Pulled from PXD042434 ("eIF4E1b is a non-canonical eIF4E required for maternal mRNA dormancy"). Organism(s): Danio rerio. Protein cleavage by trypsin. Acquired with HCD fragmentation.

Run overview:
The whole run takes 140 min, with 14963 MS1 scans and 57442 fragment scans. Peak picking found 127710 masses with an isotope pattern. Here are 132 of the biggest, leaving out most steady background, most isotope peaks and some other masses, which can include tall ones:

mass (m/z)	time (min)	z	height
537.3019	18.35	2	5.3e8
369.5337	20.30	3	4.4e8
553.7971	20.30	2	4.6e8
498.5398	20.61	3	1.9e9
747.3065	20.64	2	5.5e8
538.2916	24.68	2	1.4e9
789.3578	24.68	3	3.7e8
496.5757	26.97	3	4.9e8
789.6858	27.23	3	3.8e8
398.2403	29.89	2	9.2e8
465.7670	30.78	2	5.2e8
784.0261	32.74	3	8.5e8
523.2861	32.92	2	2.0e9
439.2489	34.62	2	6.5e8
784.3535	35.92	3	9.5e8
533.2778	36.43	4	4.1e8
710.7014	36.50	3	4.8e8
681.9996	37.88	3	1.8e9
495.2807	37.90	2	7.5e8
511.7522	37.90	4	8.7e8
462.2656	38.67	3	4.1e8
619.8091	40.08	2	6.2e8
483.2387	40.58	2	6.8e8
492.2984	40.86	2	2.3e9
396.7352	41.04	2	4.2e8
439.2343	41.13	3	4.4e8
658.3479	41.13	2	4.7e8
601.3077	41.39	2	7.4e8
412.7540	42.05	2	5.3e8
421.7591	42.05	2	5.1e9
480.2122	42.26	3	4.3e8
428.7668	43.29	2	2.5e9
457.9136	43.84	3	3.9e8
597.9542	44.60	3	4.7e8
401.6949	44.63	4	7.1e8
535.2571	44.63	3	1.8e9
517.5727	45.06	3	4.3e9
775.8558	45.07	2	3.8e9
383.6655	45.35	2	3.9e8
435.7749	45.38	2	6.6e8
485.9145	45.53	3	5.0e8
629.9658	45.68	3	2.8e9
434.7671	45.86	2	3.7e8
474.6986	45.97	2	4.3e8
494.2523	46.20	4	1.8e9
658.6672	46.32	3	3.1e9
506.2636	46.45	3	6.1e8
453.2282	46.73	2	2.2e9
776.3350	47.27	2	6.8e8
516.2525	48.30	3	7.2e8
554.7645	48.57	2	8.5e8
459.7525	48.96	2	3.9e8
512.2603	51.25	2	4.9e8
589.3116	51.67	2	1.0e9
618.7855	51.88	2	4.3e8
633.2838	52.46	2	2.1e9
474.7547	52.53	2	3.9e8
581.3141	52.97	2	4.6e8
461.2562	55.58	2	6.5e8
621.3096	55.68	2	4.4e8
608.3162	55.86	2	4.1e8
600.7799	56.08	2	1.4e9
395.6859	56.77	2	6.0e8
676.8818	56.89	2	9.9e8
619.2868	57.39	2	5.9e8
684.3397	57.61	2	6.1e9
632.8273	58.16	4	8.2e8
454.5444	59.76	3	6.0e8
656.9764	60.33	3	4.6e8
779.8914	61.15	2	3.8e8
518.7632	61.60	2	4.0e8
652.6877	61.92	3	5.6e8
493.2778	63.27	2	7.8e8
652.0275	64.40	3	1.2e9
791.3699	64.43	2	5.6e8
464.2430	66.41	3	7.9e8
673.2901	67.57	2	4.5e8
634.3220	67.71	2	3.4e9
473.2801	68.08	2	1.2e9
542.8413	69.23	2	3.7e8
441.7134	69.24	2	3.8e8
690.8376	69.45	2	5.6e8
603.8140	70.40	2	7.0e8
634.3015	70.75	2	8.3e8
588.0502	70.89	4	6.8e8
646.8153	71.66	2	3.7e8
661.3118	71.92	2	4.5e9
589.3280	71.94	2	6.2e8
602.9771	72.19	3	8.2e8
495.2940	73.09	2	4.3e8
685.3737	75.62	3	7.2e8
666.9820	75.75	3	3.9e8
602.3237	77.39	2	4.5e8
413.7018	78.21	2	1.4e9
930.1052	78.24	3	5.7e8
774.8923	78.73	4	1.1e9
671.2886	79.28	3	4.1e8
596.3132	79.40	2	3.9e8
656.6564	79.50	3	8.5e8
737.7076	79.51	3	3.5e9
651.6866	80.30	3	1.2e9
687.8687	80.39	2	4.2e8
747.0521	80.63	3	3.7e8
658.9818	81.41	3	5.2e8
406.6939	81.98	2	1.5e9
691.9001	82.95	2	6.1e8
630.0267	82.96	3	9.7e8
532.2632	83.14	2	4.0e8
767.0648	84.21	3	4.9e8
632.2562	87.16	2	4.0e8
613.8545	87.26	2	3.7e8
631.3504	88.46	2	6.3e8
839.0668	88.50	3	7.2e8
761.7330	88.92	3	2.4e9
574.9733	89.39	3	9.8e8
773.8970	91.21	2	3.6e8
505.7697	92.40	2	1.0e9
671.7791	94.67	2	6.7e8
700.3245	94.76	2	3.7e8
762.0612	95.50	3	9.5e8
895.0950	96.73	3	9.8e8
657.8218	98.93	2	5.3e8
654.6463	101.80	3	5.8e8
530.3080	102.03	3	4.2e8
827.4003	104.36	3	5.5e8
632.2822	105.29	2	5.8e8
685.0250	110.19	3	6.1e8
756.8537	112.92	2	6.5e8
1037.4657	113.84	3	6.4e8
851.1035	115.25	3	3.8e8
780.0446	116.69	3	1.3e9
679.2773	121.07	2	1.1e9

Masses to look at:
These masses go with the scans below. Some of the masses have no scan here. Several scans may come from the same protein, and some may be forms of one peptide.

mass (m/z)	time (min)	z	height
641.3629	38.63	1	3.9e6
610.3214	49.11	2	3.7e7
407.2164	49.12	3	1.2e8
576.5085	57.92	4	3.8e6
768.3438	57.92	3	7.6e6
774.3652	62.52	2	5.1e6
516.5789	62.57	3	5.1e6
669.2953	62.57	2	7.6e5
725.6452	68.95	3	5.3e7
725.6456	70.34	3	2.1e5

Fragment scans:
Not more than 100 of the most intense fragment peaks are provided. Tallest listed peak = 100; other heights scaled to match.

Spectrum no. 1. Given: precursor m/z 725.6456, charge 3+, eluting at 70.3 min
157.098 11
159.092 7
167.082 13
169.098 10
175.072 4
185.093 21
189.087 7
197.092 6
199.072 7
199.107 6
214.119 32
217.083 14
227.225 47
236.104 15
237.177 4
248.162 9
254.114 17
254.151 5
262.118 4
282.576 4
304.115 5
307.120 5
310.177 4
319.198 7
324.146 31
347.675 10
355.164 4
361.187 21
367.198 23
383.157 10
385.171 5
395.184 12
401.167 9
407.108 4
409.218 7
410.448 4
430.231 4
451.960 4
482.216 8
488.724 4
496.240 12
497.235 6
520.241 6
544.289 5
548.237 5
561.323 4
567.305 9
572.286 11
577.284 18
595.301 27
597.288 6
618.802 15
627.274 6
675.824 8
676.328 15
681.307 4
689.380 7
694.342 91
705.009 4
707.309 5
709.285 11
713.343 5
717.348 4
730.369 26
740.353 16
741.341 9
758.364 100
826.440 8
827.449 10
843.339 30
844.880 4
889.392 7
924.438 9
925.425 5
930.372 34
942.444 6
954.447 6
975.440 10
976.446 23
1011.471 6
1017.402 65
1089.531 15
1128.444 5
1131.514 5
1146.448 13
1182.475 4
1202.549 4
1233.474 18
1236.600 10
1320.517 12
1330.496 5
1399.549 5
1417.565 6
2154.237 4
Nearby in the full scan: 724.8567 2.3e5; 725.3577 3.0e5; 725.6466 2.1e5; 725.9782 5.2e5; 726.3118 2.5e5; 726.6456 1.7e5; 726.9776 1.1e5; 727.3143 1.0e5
Identified fragments:
  157.10 internal-PS-CO
  159.09 Imm-W
  167.08 internal-PS-H2O
  175.07 internal-SS
  185.09 internal-PS
  189.09 b3-H2O++
  199.07 internal-SE-H2O
  199.11 internal-PT
  217.08 internal-SE
  304.12 internal-SSE
  310.18 y2
  324.15 b2
  347.68 y6++
  367.20 y3
  385.17 internal-PTEG
  395.18 b3
  401.17 internal-PSSE
  409.22 internal-HASL
  482.22 b4
  496.24 y4
  548.24 internal-PTEGY
  567.31 a5
  577.28 b5-H2O
  595.30 b5
  597.29 y5
  676.33 y6-H2O
  694.34 y6
  709.29 y13++
  730.37 a6
  740.35 b6-H2O
  758.36 b6
  843.34 y7
  924.44 b8-H2O
  930.37 y8
  942.44 b8
  1011.47 b9-H2O
  1017.40 y9
  1128.44 y10-H2O
  1146.45 y10
  1233.47 y11
  1320.52 y12
  1399.55 y13-H2O
  1417.57 y13
Sequence: WHASLYPSSESSC[+45.9877]PTEGYK
Probability correct: 0.90
Lower-ranked matches: none
Source protein: Eukaryotic translation initiation factor 4E transporter isoform X1 (eif4enif1, A0AC58JRD3)

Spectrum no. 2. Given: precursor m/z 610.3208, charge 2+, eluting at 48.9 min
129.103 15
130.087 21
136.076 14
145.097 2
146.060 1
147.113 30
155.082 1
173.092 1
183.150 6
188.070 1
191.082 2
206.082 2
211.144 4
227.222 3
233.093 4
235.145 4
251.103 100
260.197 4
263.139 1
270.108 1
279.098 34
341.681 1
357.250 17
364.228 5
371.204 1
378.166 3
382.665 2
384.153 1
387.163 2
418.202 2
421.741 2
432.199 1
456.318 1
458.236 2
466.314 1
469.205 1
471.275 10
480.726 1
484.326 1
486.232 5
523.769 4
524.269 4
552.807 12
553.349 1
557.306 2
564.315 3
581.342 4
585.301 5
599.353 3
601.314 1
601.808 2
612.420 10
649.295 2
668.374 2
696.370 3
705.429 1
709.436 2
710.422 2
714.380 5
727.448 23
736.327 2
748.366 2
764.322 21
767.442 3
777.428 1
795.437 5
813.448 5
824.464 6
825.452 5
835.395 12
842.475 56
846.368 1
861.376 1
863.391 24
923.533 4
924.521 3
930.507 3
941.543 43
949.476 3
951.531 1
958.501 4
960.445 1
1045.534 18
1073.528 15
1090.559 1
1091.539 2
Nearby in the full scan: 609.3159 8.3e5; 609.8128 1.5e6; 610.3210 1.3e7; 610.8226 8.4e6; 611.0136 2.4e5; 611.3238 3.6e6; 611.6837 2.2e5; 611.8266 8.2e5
Identified fragments:
  129.10 y1-H2O
  130.09 y1-NH3
  136.08 Imm-Y
  147.11 y1
  183.15 internal-PL-CO
  211.14 internal-PL
  235.15 internal-YV-CO
  251.10 a2
  260.20 y2
  263.14 internal-YV
  279.10 b2
  357.25 y3
  364.23 y6++
  371.20 internal-DRV
  378.17 b3
  382.67 b6++
  387.16 internal-DDR
  421.74 y7++
  432.20 b7++
  456.32 y4
  466.31 internal-RVPL
  471.28 y8++
  480.73 b8++
  486.23 internal-VDDR
  552.81 y9++
  601.31 parent-H2O++
  601.81 parent-NH3++
  612.42 y5
  709.44 y6-H2O
  710.42 y6-NH3
  727.45 y6
  736.33 a6
  764.32 b6
  824.46 y7-H2O
  825.45 y7-NH3
  835.40 a7
  842.48 y7
  846.37 b7-NH3
  863.39 b7
  923.53 y8-H2O
  924.52 y8-NH3
  941.54 y8
  960.45 b8
  1045.53 a9
  1073.53 b9
Sequence: DYVDDRVPLK
Probability correct: 0.99
Lower-ranked matches: none
Source protein: Eukaryotic translation initiation factor 4E transporter isoform X1 (eif4enif1, A0AC58JRD3)

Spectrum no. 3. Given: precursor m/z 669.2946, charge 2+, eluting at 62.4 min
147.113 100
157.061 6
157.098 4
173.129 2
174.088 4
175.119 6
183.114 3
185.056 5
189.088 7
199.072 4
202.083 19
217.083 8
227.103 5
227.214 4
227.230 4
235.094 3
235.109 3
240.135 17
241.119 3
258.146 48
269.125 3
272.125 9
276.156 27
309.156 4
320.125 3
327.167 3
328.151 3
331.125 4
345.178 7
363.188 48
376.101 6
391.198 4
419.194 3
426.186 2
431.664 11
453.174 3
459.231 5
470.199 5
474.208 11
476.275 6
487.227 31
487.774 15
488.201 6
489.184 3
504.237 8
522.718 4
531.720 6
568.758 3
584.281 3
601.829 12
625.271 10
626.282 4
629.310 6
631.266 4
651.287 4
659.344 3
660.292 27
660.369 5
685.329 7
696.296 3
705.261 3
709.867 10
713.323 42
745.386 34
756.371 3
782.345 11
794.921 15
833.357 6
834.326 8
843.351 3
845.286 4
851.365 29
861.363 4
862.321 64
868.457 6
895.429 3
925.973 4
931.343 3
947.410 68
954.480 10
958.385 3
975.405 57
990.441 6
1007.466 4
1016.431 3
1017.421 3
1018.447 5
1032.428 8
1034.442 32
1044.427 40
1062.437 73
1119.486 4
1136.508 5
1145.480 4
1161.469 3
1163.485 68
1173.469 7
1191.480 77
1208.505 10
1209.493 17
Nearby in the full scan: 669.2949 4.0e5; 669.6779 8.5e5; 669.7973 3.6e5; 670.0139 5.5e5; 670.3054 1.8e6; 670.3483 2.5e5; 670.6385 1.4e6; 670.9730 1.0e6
Identified fragments:
  147.11 y1
  174.09 a2
  185.06 b2-NH3
  189.09 internal-SE-CO
  199.07 internal-SE-H2O
  202.08 b2
  217.08 internal-SE
  227.10 internal-PE
  258.15 y2-H2O
  276.16 y2
  331.13 b3
  345.18 y3-H2O
  363.19 y3
  376.10 internal-PEC[+45.9877]
  426.19 y7++
  431.66 b7++
  459.23 a4
  470.20 b4-NH3
  476.28 y4
  487.23 b4
  488.20 b8++
  489.18 internal-PEC[+45.9877]L
  504.24 y8++
  522.72 b9-H2O++
  531.72 b9++
  568.76 y9++
  584.28 b5
  625.27 y5
  660.29 parent-H2O++
  685.33 a6
  696.30 b6-NH3
  705.26 internal-PEC[+45.9877]LSE
  713.32 b6
  833.36 y7-H2O
  834.33 a7
  845.29 b7-NH3
  851.37 y7
  862.32 b7
  947.41 a8
  958.39 b8-NH3
  975.41 b8
  990.44 y8-NH3
  1007.47 y8
  1034.44 a9
  1044.43 b9-H2O
  1062.44 b9
  1119.49 y9-NH3
  1136.51 y9
  1163.49 a10
  1173.47 b10-H2O
  1191.48 b10
Sequence: SNERPEC[+45.9877]LSEK
Probability correct: 0.90
Lower-ranked matches: none
Source protein: Eukaryotic translation initiation factor 4E transporter isoform X1 (eif4enif1, A0AC58JRD3)

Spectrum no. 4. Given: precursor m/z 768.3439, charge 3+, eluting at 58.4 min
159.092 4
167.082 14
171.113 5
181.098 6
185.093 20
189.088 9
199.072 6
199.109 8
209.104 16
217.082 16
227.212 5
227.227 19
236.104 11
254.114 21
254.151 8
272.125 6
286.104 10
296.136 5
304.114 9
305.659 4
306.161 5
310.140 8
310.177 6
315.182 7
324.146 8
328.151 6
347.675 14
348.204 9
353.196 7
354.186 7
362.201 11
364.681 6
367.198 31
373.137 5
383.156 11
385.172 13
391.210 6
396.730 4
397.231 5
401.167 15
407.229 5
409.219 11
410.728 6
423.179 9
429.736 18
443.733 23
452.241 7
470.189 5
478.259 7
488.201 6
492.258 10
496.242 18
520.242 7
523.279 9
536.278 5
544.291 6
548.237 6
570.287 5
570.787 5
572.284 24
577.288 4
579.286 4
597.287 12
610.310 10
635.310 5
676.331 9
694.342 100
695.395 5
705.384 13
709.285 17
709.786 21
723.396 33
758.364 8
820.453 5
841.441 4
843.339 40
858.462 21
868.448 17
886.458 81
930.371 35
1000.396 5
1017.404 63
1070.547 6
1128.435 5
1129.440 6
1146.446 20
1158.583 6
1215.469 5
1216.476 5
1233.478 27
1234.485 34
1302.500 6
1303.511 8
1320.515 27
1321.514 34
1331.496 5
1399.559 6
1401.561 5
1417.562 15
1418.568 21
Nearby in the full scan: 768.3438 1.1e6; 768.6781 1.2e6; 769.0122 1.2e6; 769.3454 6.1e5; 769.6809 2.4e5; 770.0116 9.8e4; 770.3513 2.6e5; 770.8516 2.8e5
Relative to scan 1, this peptide measures about 128.09 Da heavier. Shared peaks include that scan's y7, y8, y9, y10, y11, y12, y13 and y13++. Shifted by that mass: that scan's b2 to 452.24 (b3 here), b3 to 523.28 (b4 here), b4 to 610.31 (b5 here), b5 to 723.40 (b6 here), b6 to 886.46 (b7 here).
Identified fragments:
  159.09 Imm-W
  167.08 internal-PS-H2O
  171.11 internal-PT-CO
  181.10 internal-PT-H2O
  185.09 internal-PS
  189.09 internal-SE-CO
  199.07 internal-SE-H2O
  199.11 internal-PT
  209.10 internal-HA
  217.08 internal-SE
  254.11 internal-PSS-H2O
  272.13 internal-PSS
  286.10 internal-SSE-H2O
  296.14 internal-HAS
  304.11 internal-SSE
  305.66 b5++
  310.14 internal-PTE-H2O
  310.18 y2
  315.18 b2
  324.15 internal-WH
  328.15 internal-PTE
  347.68 y6++
  353.20 b6-H2O++
  362.20 b6++
  367.20 y3
  385.17 internal-PTEG
  401.17 internal-PSSE
  409.22 internal-HASL
  443.73 b7++
  452.24 b3
  488.20 internal-PSSES
  492.26 b8++
  496.24 y4
  523.28 b4
  548.24 internal-PTEGY
  570.29 b10-H2O++
  570.79 b10-H2O++ M+1
  579.29 b10++
  597.29 y5
  610.31 b5
  676.33 y6-H2O
  694.34 y6
  705.38 b6-H2O
  709.29 y13++
  709.79 y13++ M+1
  723.40 b6
  843.34 y7
  858.46 a7
  868.45 b7-H2O
  886.46 b7
  930.37 y8
  1017.40 y9
  1070.55 b9
  1128.44 y10-H2O
  1129.44 y10-H2O M+1
  1146.45 y10
  1215.47 y11-H2O
  1216.48 y11-H2O M+1
  1233.48 y11
  1234.49 y11 M+1
  1302.50 y12-H2O
  1303.51 y12-H2O M+1
  1320.52 y12
  1321.51 y12 M+1
  1399.56 y13-H2O
  1417.56 y13
  1418.57 y13 M+1
Sequence: KWHASLYPSSESSC[+45.9877]PTEGYK
Probability correct: 0.90
Lower-ranked matches: none
Source protein: Eukaryotic translation initiation factor 4E transporter isoform X1 (eif4enif1, A0AC58JRD3)

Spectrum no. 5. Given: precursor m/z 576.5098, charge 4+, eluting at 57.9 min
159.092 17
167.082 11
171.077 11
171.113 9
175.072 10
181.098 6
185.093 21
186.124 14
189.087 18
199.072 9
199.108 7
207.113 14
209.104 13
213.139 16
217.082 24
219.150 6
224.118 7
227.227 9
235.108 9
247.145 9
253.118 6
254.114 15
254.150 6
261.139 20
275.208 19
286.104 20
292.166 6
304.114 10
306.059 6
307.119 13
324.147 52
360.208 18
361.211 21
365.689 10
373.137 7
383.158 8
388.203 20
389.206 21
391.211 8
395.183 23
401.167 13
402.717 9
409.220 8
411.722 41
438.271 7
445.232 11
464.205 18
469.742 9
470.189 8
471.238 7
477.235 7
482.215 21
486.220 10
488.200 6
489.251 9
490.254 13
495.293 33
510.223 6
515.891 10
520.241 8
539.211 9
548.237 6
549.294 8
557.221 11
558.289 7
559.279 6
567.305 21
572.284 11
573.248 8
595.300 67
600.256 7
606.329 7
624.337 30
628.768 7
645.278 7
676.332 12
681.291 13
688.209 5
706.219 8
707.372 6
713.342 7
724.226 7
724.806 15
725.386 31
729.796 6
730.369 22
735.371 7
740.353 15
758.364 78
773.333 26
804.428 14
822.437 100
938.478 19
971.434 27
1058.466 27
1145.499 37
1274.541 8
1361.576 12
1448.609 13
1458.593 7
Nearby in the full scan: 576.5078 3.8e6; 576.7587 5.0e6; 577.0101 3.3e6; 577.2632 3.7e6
Relative to scan 1, the neutral mass is about 128.10 Da heavier. The peaks in common include that scan's b2, b3, b4, b5 and b6. Shifted by that mass: that scan's y2 to 438.27 (y3 here), y3 to 495.29 (y4 here), y4 to 624.34 (y5 here), y5 to 725.39 (y6 here), y6 to 822.44 (y7 here).
Identified fragments:
  159.09 Imm-W
  167.08 internal-PS-H2O
  171.11 internal-PT-CO
  175.07 internal-SS
  181.10 internal-PT-H2O
  185.09 internal-PS
  189.09 b3-H2O++
  199.07 internal-SE-H2O
  199.11 internal-PT
  209.10 internal-HA
  217.08 internal-SE
  275.21 y2
  286.10 internal-SSE-H2O
  292.17 internal-YK
  304.11 internal-SSE
  324.15 b2
  395.18 b3
  401.17 internal-PSSE
  402.72 y7-H2O++
  409.22 internal-HASL
  411.72 y7++
  438.27 y3
  464.21 b4-H2O
  482.22 b4
  486.22 y8++
  488.20 internal-PSSES
  495.29 y4
  515.89 y14+++
  548.24 internal-PTEGY
  567.31 a5
  573.25 y10++
  595.30 b5
  606.33 y5-H2O
  624.34 y5
  628.77 y11-H2O++
  676.33 internal-PTEGYK
  681.29 y12++
  707.37 y6-H2O
  724.81 y13++
  725.39 y6
  730.37 a6
  740.35 b6-H2O
  758.36 b6
  773.33 y14++
  804.43 y7-H2O
  822.44 y7
  971.43 y8
  1058.47 y9
  1145.50 y10
  1274.54 y11
  1361.58 y12
  1448.61 y13
Sequence: WHASLYPSSESSC[+45.9877]PTEGYKK
Probability correct: 0.90
Lower-ranked matches: none
Source protein: Eukaryotic translation initiation factor 4E transporter isoform X1 (eif4enif1, A0AC58JRD3)

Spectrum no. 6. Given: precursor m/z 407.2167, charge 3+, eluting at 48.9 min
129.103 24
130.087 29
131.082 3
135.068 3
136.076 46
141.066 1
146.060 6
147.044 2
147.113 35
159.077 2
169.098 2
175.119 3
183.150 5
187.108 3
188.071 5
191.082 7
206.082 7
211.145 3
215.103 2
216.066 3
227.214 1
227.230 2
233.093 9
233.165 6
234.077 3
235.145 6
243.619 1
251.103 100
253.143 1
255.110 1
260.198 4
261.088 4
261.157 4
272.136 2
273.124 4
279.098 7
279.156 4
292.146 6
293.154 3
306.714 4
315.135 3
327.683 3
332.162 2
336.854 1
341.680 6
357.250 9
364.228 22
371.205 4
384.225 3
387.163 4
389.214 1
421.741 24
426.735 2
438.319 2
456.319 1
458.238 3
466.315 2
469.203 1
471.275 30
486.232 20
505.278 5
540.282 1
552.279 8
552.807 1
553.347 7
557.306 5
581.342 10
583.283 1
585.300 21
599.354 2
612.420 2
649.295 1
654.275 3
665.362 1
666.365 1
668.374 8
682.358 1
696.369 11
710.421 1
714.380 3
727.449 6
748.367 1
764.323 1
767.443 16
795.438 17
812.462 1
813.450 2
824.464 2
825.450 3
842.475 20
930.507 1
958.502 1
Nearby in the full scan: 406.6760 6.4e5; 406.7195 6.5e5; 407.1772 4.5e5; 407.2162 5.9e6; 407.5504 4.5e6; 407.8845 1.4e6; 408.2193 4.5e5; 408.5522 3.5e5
Same neutral mass as scan 2, in a different charge state and at about the same time. The peaks in common include that scan's y4, y5, y6, y6++, y7, y7++, y8++ and y9++.
Identified fragments:
  129.10 y1-H2O
  130.09 y1-NH3
  136.08 Imm-Y
  147.11 y1
  183.15 internal-PL-CO
  187.11 internal-VD-CO
  211.15 internal-PL
  215.10 internal-VD
  251.10 a2
  260.20 y2
  261.09 b2-H2O
  272.14 internal-DR
  279.10 b2
  306.71 y5++
  357.25 y3
  364.23 y6++
  371.21 internal-DRV
  387.16 internal-DDR
  421.74 y7++
  456.32 y4
  466.32 internal-RVPL
  471.28 y8++
  486.23 internal-VDDR
  552.81 y9++
  612.42 y5
  710.42 y6-NH3
  727.45 y6
  764.32 b6
  824.46 y7-H2O
  825.45 y7-NH3
  842.48 y7
Sequence: DYVDDRVPLK
Probability correct: 0.99
Lower-ranked matches: none
Source protein: Eukaryotic translation initiation factor 4E transporter isoform X1 (eif4enif1, A0AC58JRD3)

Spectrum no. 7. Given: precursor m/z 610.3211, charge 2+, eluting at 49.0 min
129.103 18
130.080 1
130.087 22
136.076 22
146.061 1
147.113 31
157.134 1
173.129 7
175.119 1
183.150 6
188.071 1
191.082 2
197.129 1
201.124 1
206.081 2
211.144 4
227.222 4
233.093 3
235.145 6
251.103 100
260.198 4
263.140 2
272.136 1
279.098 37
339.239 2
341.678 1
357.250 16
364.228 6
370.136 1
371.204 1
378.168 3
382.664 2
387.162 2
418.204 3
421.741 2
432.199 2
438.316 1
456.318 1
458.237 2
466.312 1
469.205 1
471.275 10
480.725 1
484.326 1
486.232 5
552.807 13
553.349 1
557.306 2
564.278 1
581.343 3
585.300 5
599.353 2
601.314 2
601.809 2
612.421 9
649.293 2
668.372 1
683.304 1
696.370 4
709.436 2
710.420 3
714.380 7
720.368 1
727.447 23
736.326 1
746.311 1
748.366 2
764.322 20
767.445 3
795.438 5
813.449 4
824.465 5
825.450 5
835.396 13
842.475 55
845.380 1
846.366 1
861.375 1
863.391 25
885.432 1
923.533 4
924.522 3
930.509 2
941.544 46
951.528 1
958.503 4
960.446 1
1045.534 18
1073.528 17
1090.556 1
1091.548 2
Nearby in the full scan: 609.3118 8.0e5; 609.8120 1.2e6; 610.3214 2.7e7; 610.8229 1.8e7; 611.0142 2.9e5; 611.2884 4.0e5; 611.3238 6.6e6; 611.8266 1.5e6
Same precursor as scan 2 and at about the same time. Shared peaks include that scan's y5, y6, y6++, y7, y7++, y8, y8++ and y9++.
Identified fragments:
  129.10 y1-H2O
  130.09 y1-NH3
  136.08 Imm-Y
  147.11 y1
  183.15 internal-PL-CO
  197.13 internal-VP
  211.14 internal-PL
  235.15 internal-YV-CO
  251.10 a2
  260.20 y2
  263.14 internal-YV
  272.14 internal-DR
  279.10 b2
  339.24 y3-H2O
  357.25 y3
  364.23 y6++
  371.20 internal-DRV
  378.17 b3
  382.66 b6++
  387.16 internal-DDR
  421.74 y7++
  432.20 b7++
  456.32 y4
  466.31 internal-RVPL
  471.28 y8++
  480.73 b8++
  486.23 internal-VDDR
  552.81 y9++
  601.31 parent-H2O++
  601.81 parent-NH3++
  612.42 y5
  709.44 y6-H2O
  710.42 y6-NH3
  727.45 y6
  736.33 a6
  746.31 b6-H2O
  764.32 b6
  824.47 y7-H2O
  825.45 y7-NH3
  835.40 a7
  842.48 y7
  845.38 b7-H2O
  846.37 b7-NH3
  863.39 b7
  923.53 y8-H2O
  924.52 y8-NH3
  941.54 y8
  960.45 b8
  1045.53 a9
  1073.53 b9
Sequence: DYVDDRVPLK
Probability correct: 0.99
Lower-ranked matches: none
Source protein: Eukaryotic translation initiation factor 4E transporter isoform X1 (eif4enif1, A0AC58JRD3)

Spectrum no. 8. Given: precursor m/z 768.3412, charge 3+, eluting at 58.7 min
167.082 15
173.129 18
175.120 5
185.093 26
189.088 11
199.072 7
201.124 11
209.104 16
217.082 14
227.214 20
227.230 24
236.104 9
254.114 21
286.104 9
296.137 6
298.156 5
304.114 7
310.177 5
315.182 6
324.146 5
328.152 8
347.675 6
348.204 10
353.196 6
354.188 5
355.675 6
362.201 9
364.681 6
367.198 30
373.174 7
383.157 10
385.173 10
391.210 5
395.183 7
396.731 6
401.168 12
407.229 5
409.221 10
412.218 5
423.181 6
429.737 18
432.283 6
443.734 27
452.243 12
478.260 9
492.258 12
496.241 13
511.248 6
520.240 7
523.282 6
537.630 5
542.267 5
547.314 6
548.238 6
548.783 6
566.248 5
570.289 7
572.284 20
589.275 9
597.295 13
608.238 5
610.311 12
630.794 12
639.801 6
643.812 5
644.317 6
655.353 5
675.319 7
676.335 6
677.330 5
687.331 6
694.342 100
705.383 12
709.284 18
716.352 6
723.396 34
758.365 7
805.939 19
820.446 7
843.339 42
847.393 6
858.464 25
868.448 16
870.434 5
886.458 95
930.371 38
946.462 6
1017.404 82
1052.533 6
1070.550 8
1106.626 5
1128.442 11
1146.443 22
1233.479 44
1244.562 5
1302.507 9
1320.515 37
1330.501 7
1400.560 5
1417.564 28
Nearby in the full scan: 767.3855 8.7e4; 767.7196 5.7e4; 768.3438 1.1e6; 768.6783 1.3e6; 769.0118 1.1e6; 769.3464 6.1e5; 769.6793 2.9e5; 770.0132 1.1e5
Same precursor as scan 4 and at about the same time. Recurring here: that scan's y7, y8, y9, y10, y11, y12, y13 and y13++.
Identified fragments:
  167.08 internal-PS-H2O
  173.13 internal-SL-CO
  185.09 internal-PS
  189.09 internal-SE-CO
  199.07 internal-SE-H2O
  201.12 internal-SL
  209.10 internal-HA
  217.08 internal-SE
  286.10 internal-SSE-H2O
  296.14 internal-HAS
  298.16 b2-NH3
  304.11 internal-SSE
  310.18 y2
  315.18 b2
  324.15 internal-WH
  328.15 internal-PTE
  347.68 y6++
  353.20 b6-H2O++
  362.20 b6++
  367.20 y3
  385.17 internal-PTEG
  395.18 internal-WHA
  401.17 internal-PSSE
  409.22 internal-HASL
  443.73 b7++
  452.24 b3
  492.26 b8++
  496.24 y4
  523.28 b4
  548.24 internal-PTEGY
  570.29 b10-H2O++
  597.30 y5
  608.24 y11-H2O++
  610.31 b5
  643.81 b11++
  644.32 b11++ M+1
  676.34 y6-H2O
  687.33 b12++
  694.34 y6
  705.38 b6-H2O
  709.28 y13++
  723.40 b6
  843.34 y7
  858.46 a7
  868.45 b7-H2O
  886.46 b7
  930.37 y8
  1017.40 y9
  1052.53 b9-H2O
  1070.55 b9
  1128.44 y10-H2O
  1146.44 y10
  1233.48 y11
  1302.51 y12-H2O
  1320.52 y12
  1417.56 y13
Sequence: KWHASLYPSSESSC[+45.9877]PTEGYK
Probability correct: 0.90
Lower-ranked matches: none
Source protein: Eukaryotic translation initiation factor 4E transporter isoform X1 (eif4enif1, A0AC58JRD3)

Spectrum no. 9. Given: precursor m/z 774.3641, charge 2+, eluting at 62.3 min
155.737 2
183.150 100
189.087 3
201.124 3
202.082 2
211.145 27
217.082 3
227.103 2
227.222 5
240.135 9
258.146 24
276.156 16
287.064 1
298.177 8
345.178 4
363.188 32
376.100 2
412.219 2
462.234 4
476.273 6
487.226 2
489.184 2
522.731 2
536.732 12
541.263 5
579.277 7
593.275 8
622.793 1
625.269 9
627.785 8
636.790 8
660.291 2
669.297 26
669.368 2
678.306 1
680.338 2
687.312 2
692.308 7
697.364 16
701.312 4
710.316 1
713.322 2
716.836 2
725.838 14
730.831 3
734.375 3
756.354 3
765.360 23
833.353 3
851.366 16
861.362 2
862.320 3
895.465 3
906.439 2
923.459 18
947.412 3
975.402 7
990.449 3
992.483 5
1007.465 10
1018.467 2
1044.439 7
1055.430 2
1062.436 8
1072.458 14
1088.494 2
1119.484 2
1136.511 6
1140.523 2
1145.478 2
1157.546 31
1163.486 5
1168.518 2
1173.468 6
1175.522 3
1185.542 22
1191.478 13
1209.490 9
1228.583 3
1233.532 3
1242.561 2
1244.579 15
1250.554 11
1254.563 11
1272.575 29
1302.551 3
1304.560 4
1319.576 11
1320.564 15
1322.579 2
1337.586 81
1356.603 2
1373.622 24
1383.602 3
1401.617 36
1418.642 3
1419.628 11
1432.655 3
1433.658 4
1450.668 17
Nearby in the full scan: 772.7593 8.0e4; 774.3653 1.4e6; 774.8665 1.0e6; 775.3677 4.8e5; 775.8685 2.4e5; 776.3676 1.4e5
Relative to scan 3, this peptide measures about 210.14 Da heavier. Shared peaks include scan 3's y2, y3, y4, y5, y7, y8 and y9. Shifted by that mass: that scan's b2 to 412.22 (b4 here), b3 to 541.26 (b5 here), b4 to 697.36 (b6 here), b6 to 923.46 (b8 here), b7 to 1072.46 (b9 here).
Identified fragments:
  183.15 a2
  189.09 internal-SE-CO
  201.12 internal-IS
  202.08 internal-SN
  211.15 b2
  217.08 internal-SE
  227.10 internal-PE
  258.15 y2-H2O
  276.16 y2
  298.18 b3
  345.18 y3-H2O
  363.19 y3
  376.10 internal-PEC[+45.9877]
  412.22 b4
  462.23 b8++
  476.27 y4
  487.23 internal-SNER
  489.18 internal-PEC[+45.9877]L
  536.73 b9++
  541.26 b5
  593.28 b10++
  625.27 y5
  627.79 b11-H2O++
  636.79 b11++
  660.29 y11-H2O++
  669.30 y11++
  669.37 a6
  680.34 b6-NH3
  692.31 b12-H2O++
  697.36 b6
  701.31 b12++
  716.84 y12-H2O++
  725.84 y12++
  765.36 parent-H2O++
  833.35 y7-H2O
  851.37 y7
  895.47 a8
  906.44 b8-NH3
  923.46 b8
  990.45 y8-NH3
  1007.47 y8
  1055.43 b9-NH3
  1072.46 b9
  1119.48 y9-NH3
  1136.51 y9
  1157.55 a10
  1168.52 b10-NH3
  1185.54 b10
  1233.53 y10-NH3
  1244.58 a11
  1250.55 y10
  1254.56 b11-H2O
  1272.58 b11
  1319.58 y11-H2O
  1320.56 y11-NH3
  1337.59 y11
  1373.62 a12
  1383.60 b12-H2O
  1401.62 b12
  1432.66 y12-H2O
  1433.66 y12-H2O M+1
  1450.67 y12
Sequence: PISNERPEC[+45.9877]LSEK
Probability correct: 0.90
Lower-ranked matches: none
Source protein: Eukaryotic translation initiation factor 4E transporter isoform X1 (eif4enif1, A0AC58JRD3)

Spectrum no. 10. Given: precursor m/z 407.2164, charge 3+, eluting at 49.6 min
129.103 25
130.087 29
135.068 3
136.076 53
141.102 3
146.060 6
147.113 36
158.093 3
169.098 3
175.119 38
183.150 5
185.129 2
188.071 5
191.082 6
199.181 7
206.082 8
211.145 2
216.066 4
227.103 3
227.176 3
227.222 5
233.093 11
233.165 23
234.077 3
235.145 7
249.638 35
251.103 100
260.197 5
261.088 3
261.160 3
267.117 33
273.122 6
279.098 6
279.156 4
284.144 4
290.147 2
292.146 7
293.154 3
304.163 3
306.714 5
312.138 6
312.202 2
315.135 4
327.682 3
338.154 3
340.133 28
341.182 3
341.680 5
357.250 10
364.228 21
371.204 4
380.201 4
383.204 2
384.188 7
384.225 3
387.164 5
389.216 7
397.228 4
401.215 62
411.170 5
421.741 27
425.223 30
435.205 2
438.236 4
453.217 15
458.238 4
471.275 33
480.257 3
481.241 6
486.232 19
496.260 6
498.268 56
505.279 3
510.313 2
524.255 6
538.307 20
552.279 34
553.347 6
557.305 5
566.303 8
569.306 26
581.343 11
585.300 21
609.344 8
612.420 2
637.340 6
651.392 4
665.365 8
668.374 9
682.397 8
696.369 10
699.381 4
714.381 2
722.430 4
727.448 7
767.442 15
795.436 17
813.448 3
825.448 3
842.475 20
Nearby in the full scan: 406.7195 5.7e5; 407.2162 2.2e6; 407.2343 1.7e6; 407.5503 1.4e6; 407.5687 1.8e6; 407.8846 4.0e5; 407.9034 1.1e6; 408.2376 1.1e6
The same neutral mass as scan 7, at another charge. Recurring here: scan 7's y2, y3, y5, y6, y6++, y7, y7++ and y8++.
Identified fragments:
  129.10 y1-H2O
  130.09 y1-NH3
  136.08 Imm-Y
  147.11 y1
  251.10 a2
  260.20 y2
  261.09 b2-H2O
  279.10 b2
  306.71 y5++
  357.25 y3
  364.23 y6++
  371.20 internal-DRV
  387.16 internal-DDR
  401.22 parent-H2O+++
  421.74 y7++
  471.28 y8++
  486.23 internal-VDDR
  612.42 y5
  727.45 y6
  825.45 y7-NH3
  842.48 y7
Sequence: DYVDDRVPLK
Probability correct: 0.99
Lower-ranked matches: none
Source protein: Eukaryotic translation initiation factor 4E transporter isoform X1 (eif4enif1, A0AC58JRD3)

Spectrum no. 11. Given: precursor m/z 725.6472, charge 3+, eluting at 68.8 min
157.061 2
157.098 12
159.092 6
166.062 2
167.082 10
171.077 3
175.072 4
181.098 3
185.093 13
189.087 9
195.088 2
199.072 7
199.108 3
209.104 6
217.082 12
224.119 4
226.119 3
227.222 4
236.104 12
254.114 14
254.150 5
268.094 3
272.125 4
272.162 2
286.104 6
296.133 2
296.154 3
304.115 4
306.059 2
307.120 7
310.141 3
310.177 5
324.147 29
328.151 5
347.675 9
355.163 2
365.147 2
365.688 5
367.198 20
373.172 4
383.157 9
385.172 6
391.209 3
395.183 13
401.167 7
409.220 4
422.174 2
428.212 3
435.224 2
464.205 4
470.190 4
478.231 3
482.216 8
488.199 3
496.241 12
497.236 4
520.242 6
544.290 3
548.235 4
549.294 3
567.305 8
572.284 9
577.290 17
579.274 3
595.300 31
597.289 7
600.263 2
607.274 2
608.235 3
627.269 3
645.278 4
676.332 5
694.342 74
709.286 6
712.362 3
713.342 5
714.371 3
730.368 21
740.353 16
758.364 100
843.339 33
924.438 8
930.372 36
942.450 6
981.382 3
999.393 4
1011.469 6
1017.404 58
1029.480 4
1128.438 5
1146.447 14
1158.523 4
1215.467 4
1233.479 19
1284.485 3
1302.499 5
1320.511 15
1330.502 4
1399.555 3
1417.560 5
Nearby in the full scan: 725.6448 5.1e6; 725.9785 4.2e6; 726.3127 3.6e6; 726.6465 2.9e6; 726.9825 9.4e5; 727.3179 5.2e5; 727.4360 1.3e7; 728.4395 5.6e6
Same precursor as scan 1, but 2 min earlier. Shared peaks include that scan's y7, y8, y9, y10, y11, y12, y13 and y13++.
Identified fragments:
  157.06 internal-SS-H2O
  157.10 internal-PS-CO
  159.09 Imm-W
  167.08 internal-PS-H2O
  175.07 internal-SS
  181.10 internal-PT-H2O
  185.09 internal-PS
  189.09 b3-H2O++
  199.07 internal-SE-H2O
  199.11 internal-PT
  209.10 internal-HA
  217.08 internal-SE
  254.11 internal-PSS-H2O
  254.15 internal-ASL-H2O
  272.13 internal-PSS
  272.16 internal-ASL
  286.10 internal-SSE-H2O
  296.15 a2
  304.12 internal-SSE
  310.14 internal-PTE-H2O
  310.18 y2
  324.15 b2
  328.15 internal-PTE
  347.68 y6++
  367.20 y3
  385.17 internal-PTEG
  395.18 b3
  401.17 internal-PSSE
  409.22 internal-HASL
  422.17 y7++
  428.21 b7++
  435.22 internal-ASLY
  464.21 b4-H2O
  478.23 y4-H2O
  482.22 b4
  488.20 internal-PSSES
  496.24 y4
  548.24 internal-PTEGY
  567.31 a5
  577.29 b5-H2O
  579.27 y5-H2O
  595.30 b5
  597.29 y5
  608.24 y11-H2O++
  676.33 y6-H2O
  694.34 y6
  709.29 y13++
  730.37 a6
  740.35 b6-H2O
  758.36 b6
  843.34 y7
  924.44 b8-H2O
  930.37 y8
  942.45 b8
  999.39 y9-H2O
  1011.47 b9-H2O
  1017.40 y9
  1029.48 b9
  1128.44 y10-H2O
  1146.45 y10
  1158.52 b10
  1215.47 y11-H2O
  1233.48 y11
  1302.50 y12-H2O
  1320.51 y12
  1399.56 y13-H2O
  1417.56 y13
Sequence: WHASLYPSSESSC[+45.9877]PTEGYK
Probability correct: 0.85
Lower-ranked matches: none
Source protein: Eukaryotic translation initiation factor 4E transporter isoform X1 (eif4enif1, A0AC58JRD3)

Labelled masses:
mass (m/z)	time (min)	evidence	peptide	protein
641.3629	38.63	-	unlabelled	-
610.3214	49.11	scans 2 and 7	DYVDDRVPLK	eif4enif1
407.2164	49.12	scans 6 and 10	DYVDDRVPLK	eif4enif1
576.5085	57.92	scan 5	WHASLYPSSESSC[+45.9877]PTEGYKK	eif4enif1
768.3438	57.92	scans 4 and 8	KWHASLYPSSESSC[+45.9877]PTEGYK	eif4enif1
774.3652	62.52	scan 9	PISNERPEC[+45.9877]LSEK	eif4enif1
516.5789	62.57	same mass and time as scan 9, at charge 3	PISNERPEC[+45.9877]LSEK	eif4enif1
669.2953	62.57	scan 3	SNERPEC[+45.9877]LSEK	eif4enif1
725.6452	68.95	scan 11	WHASLYPSSESSC[+45.9877]PTEGYK	eif4enif1
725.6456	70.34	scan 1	WHASLYPSSESSC[+45.9877]PTEGYK	eif4enif1

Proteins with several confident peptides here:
- Scans 1, 2, 3, 4, 5, 6, 7, 8, 9, 10 and 11: 6 peptides of Eukaryotic translation initiation factor 4E transporter isoform X1 (eif4enif1, A0AC58JRD3). These scans cover residues 37-49 and 60-90 of its 944 residues.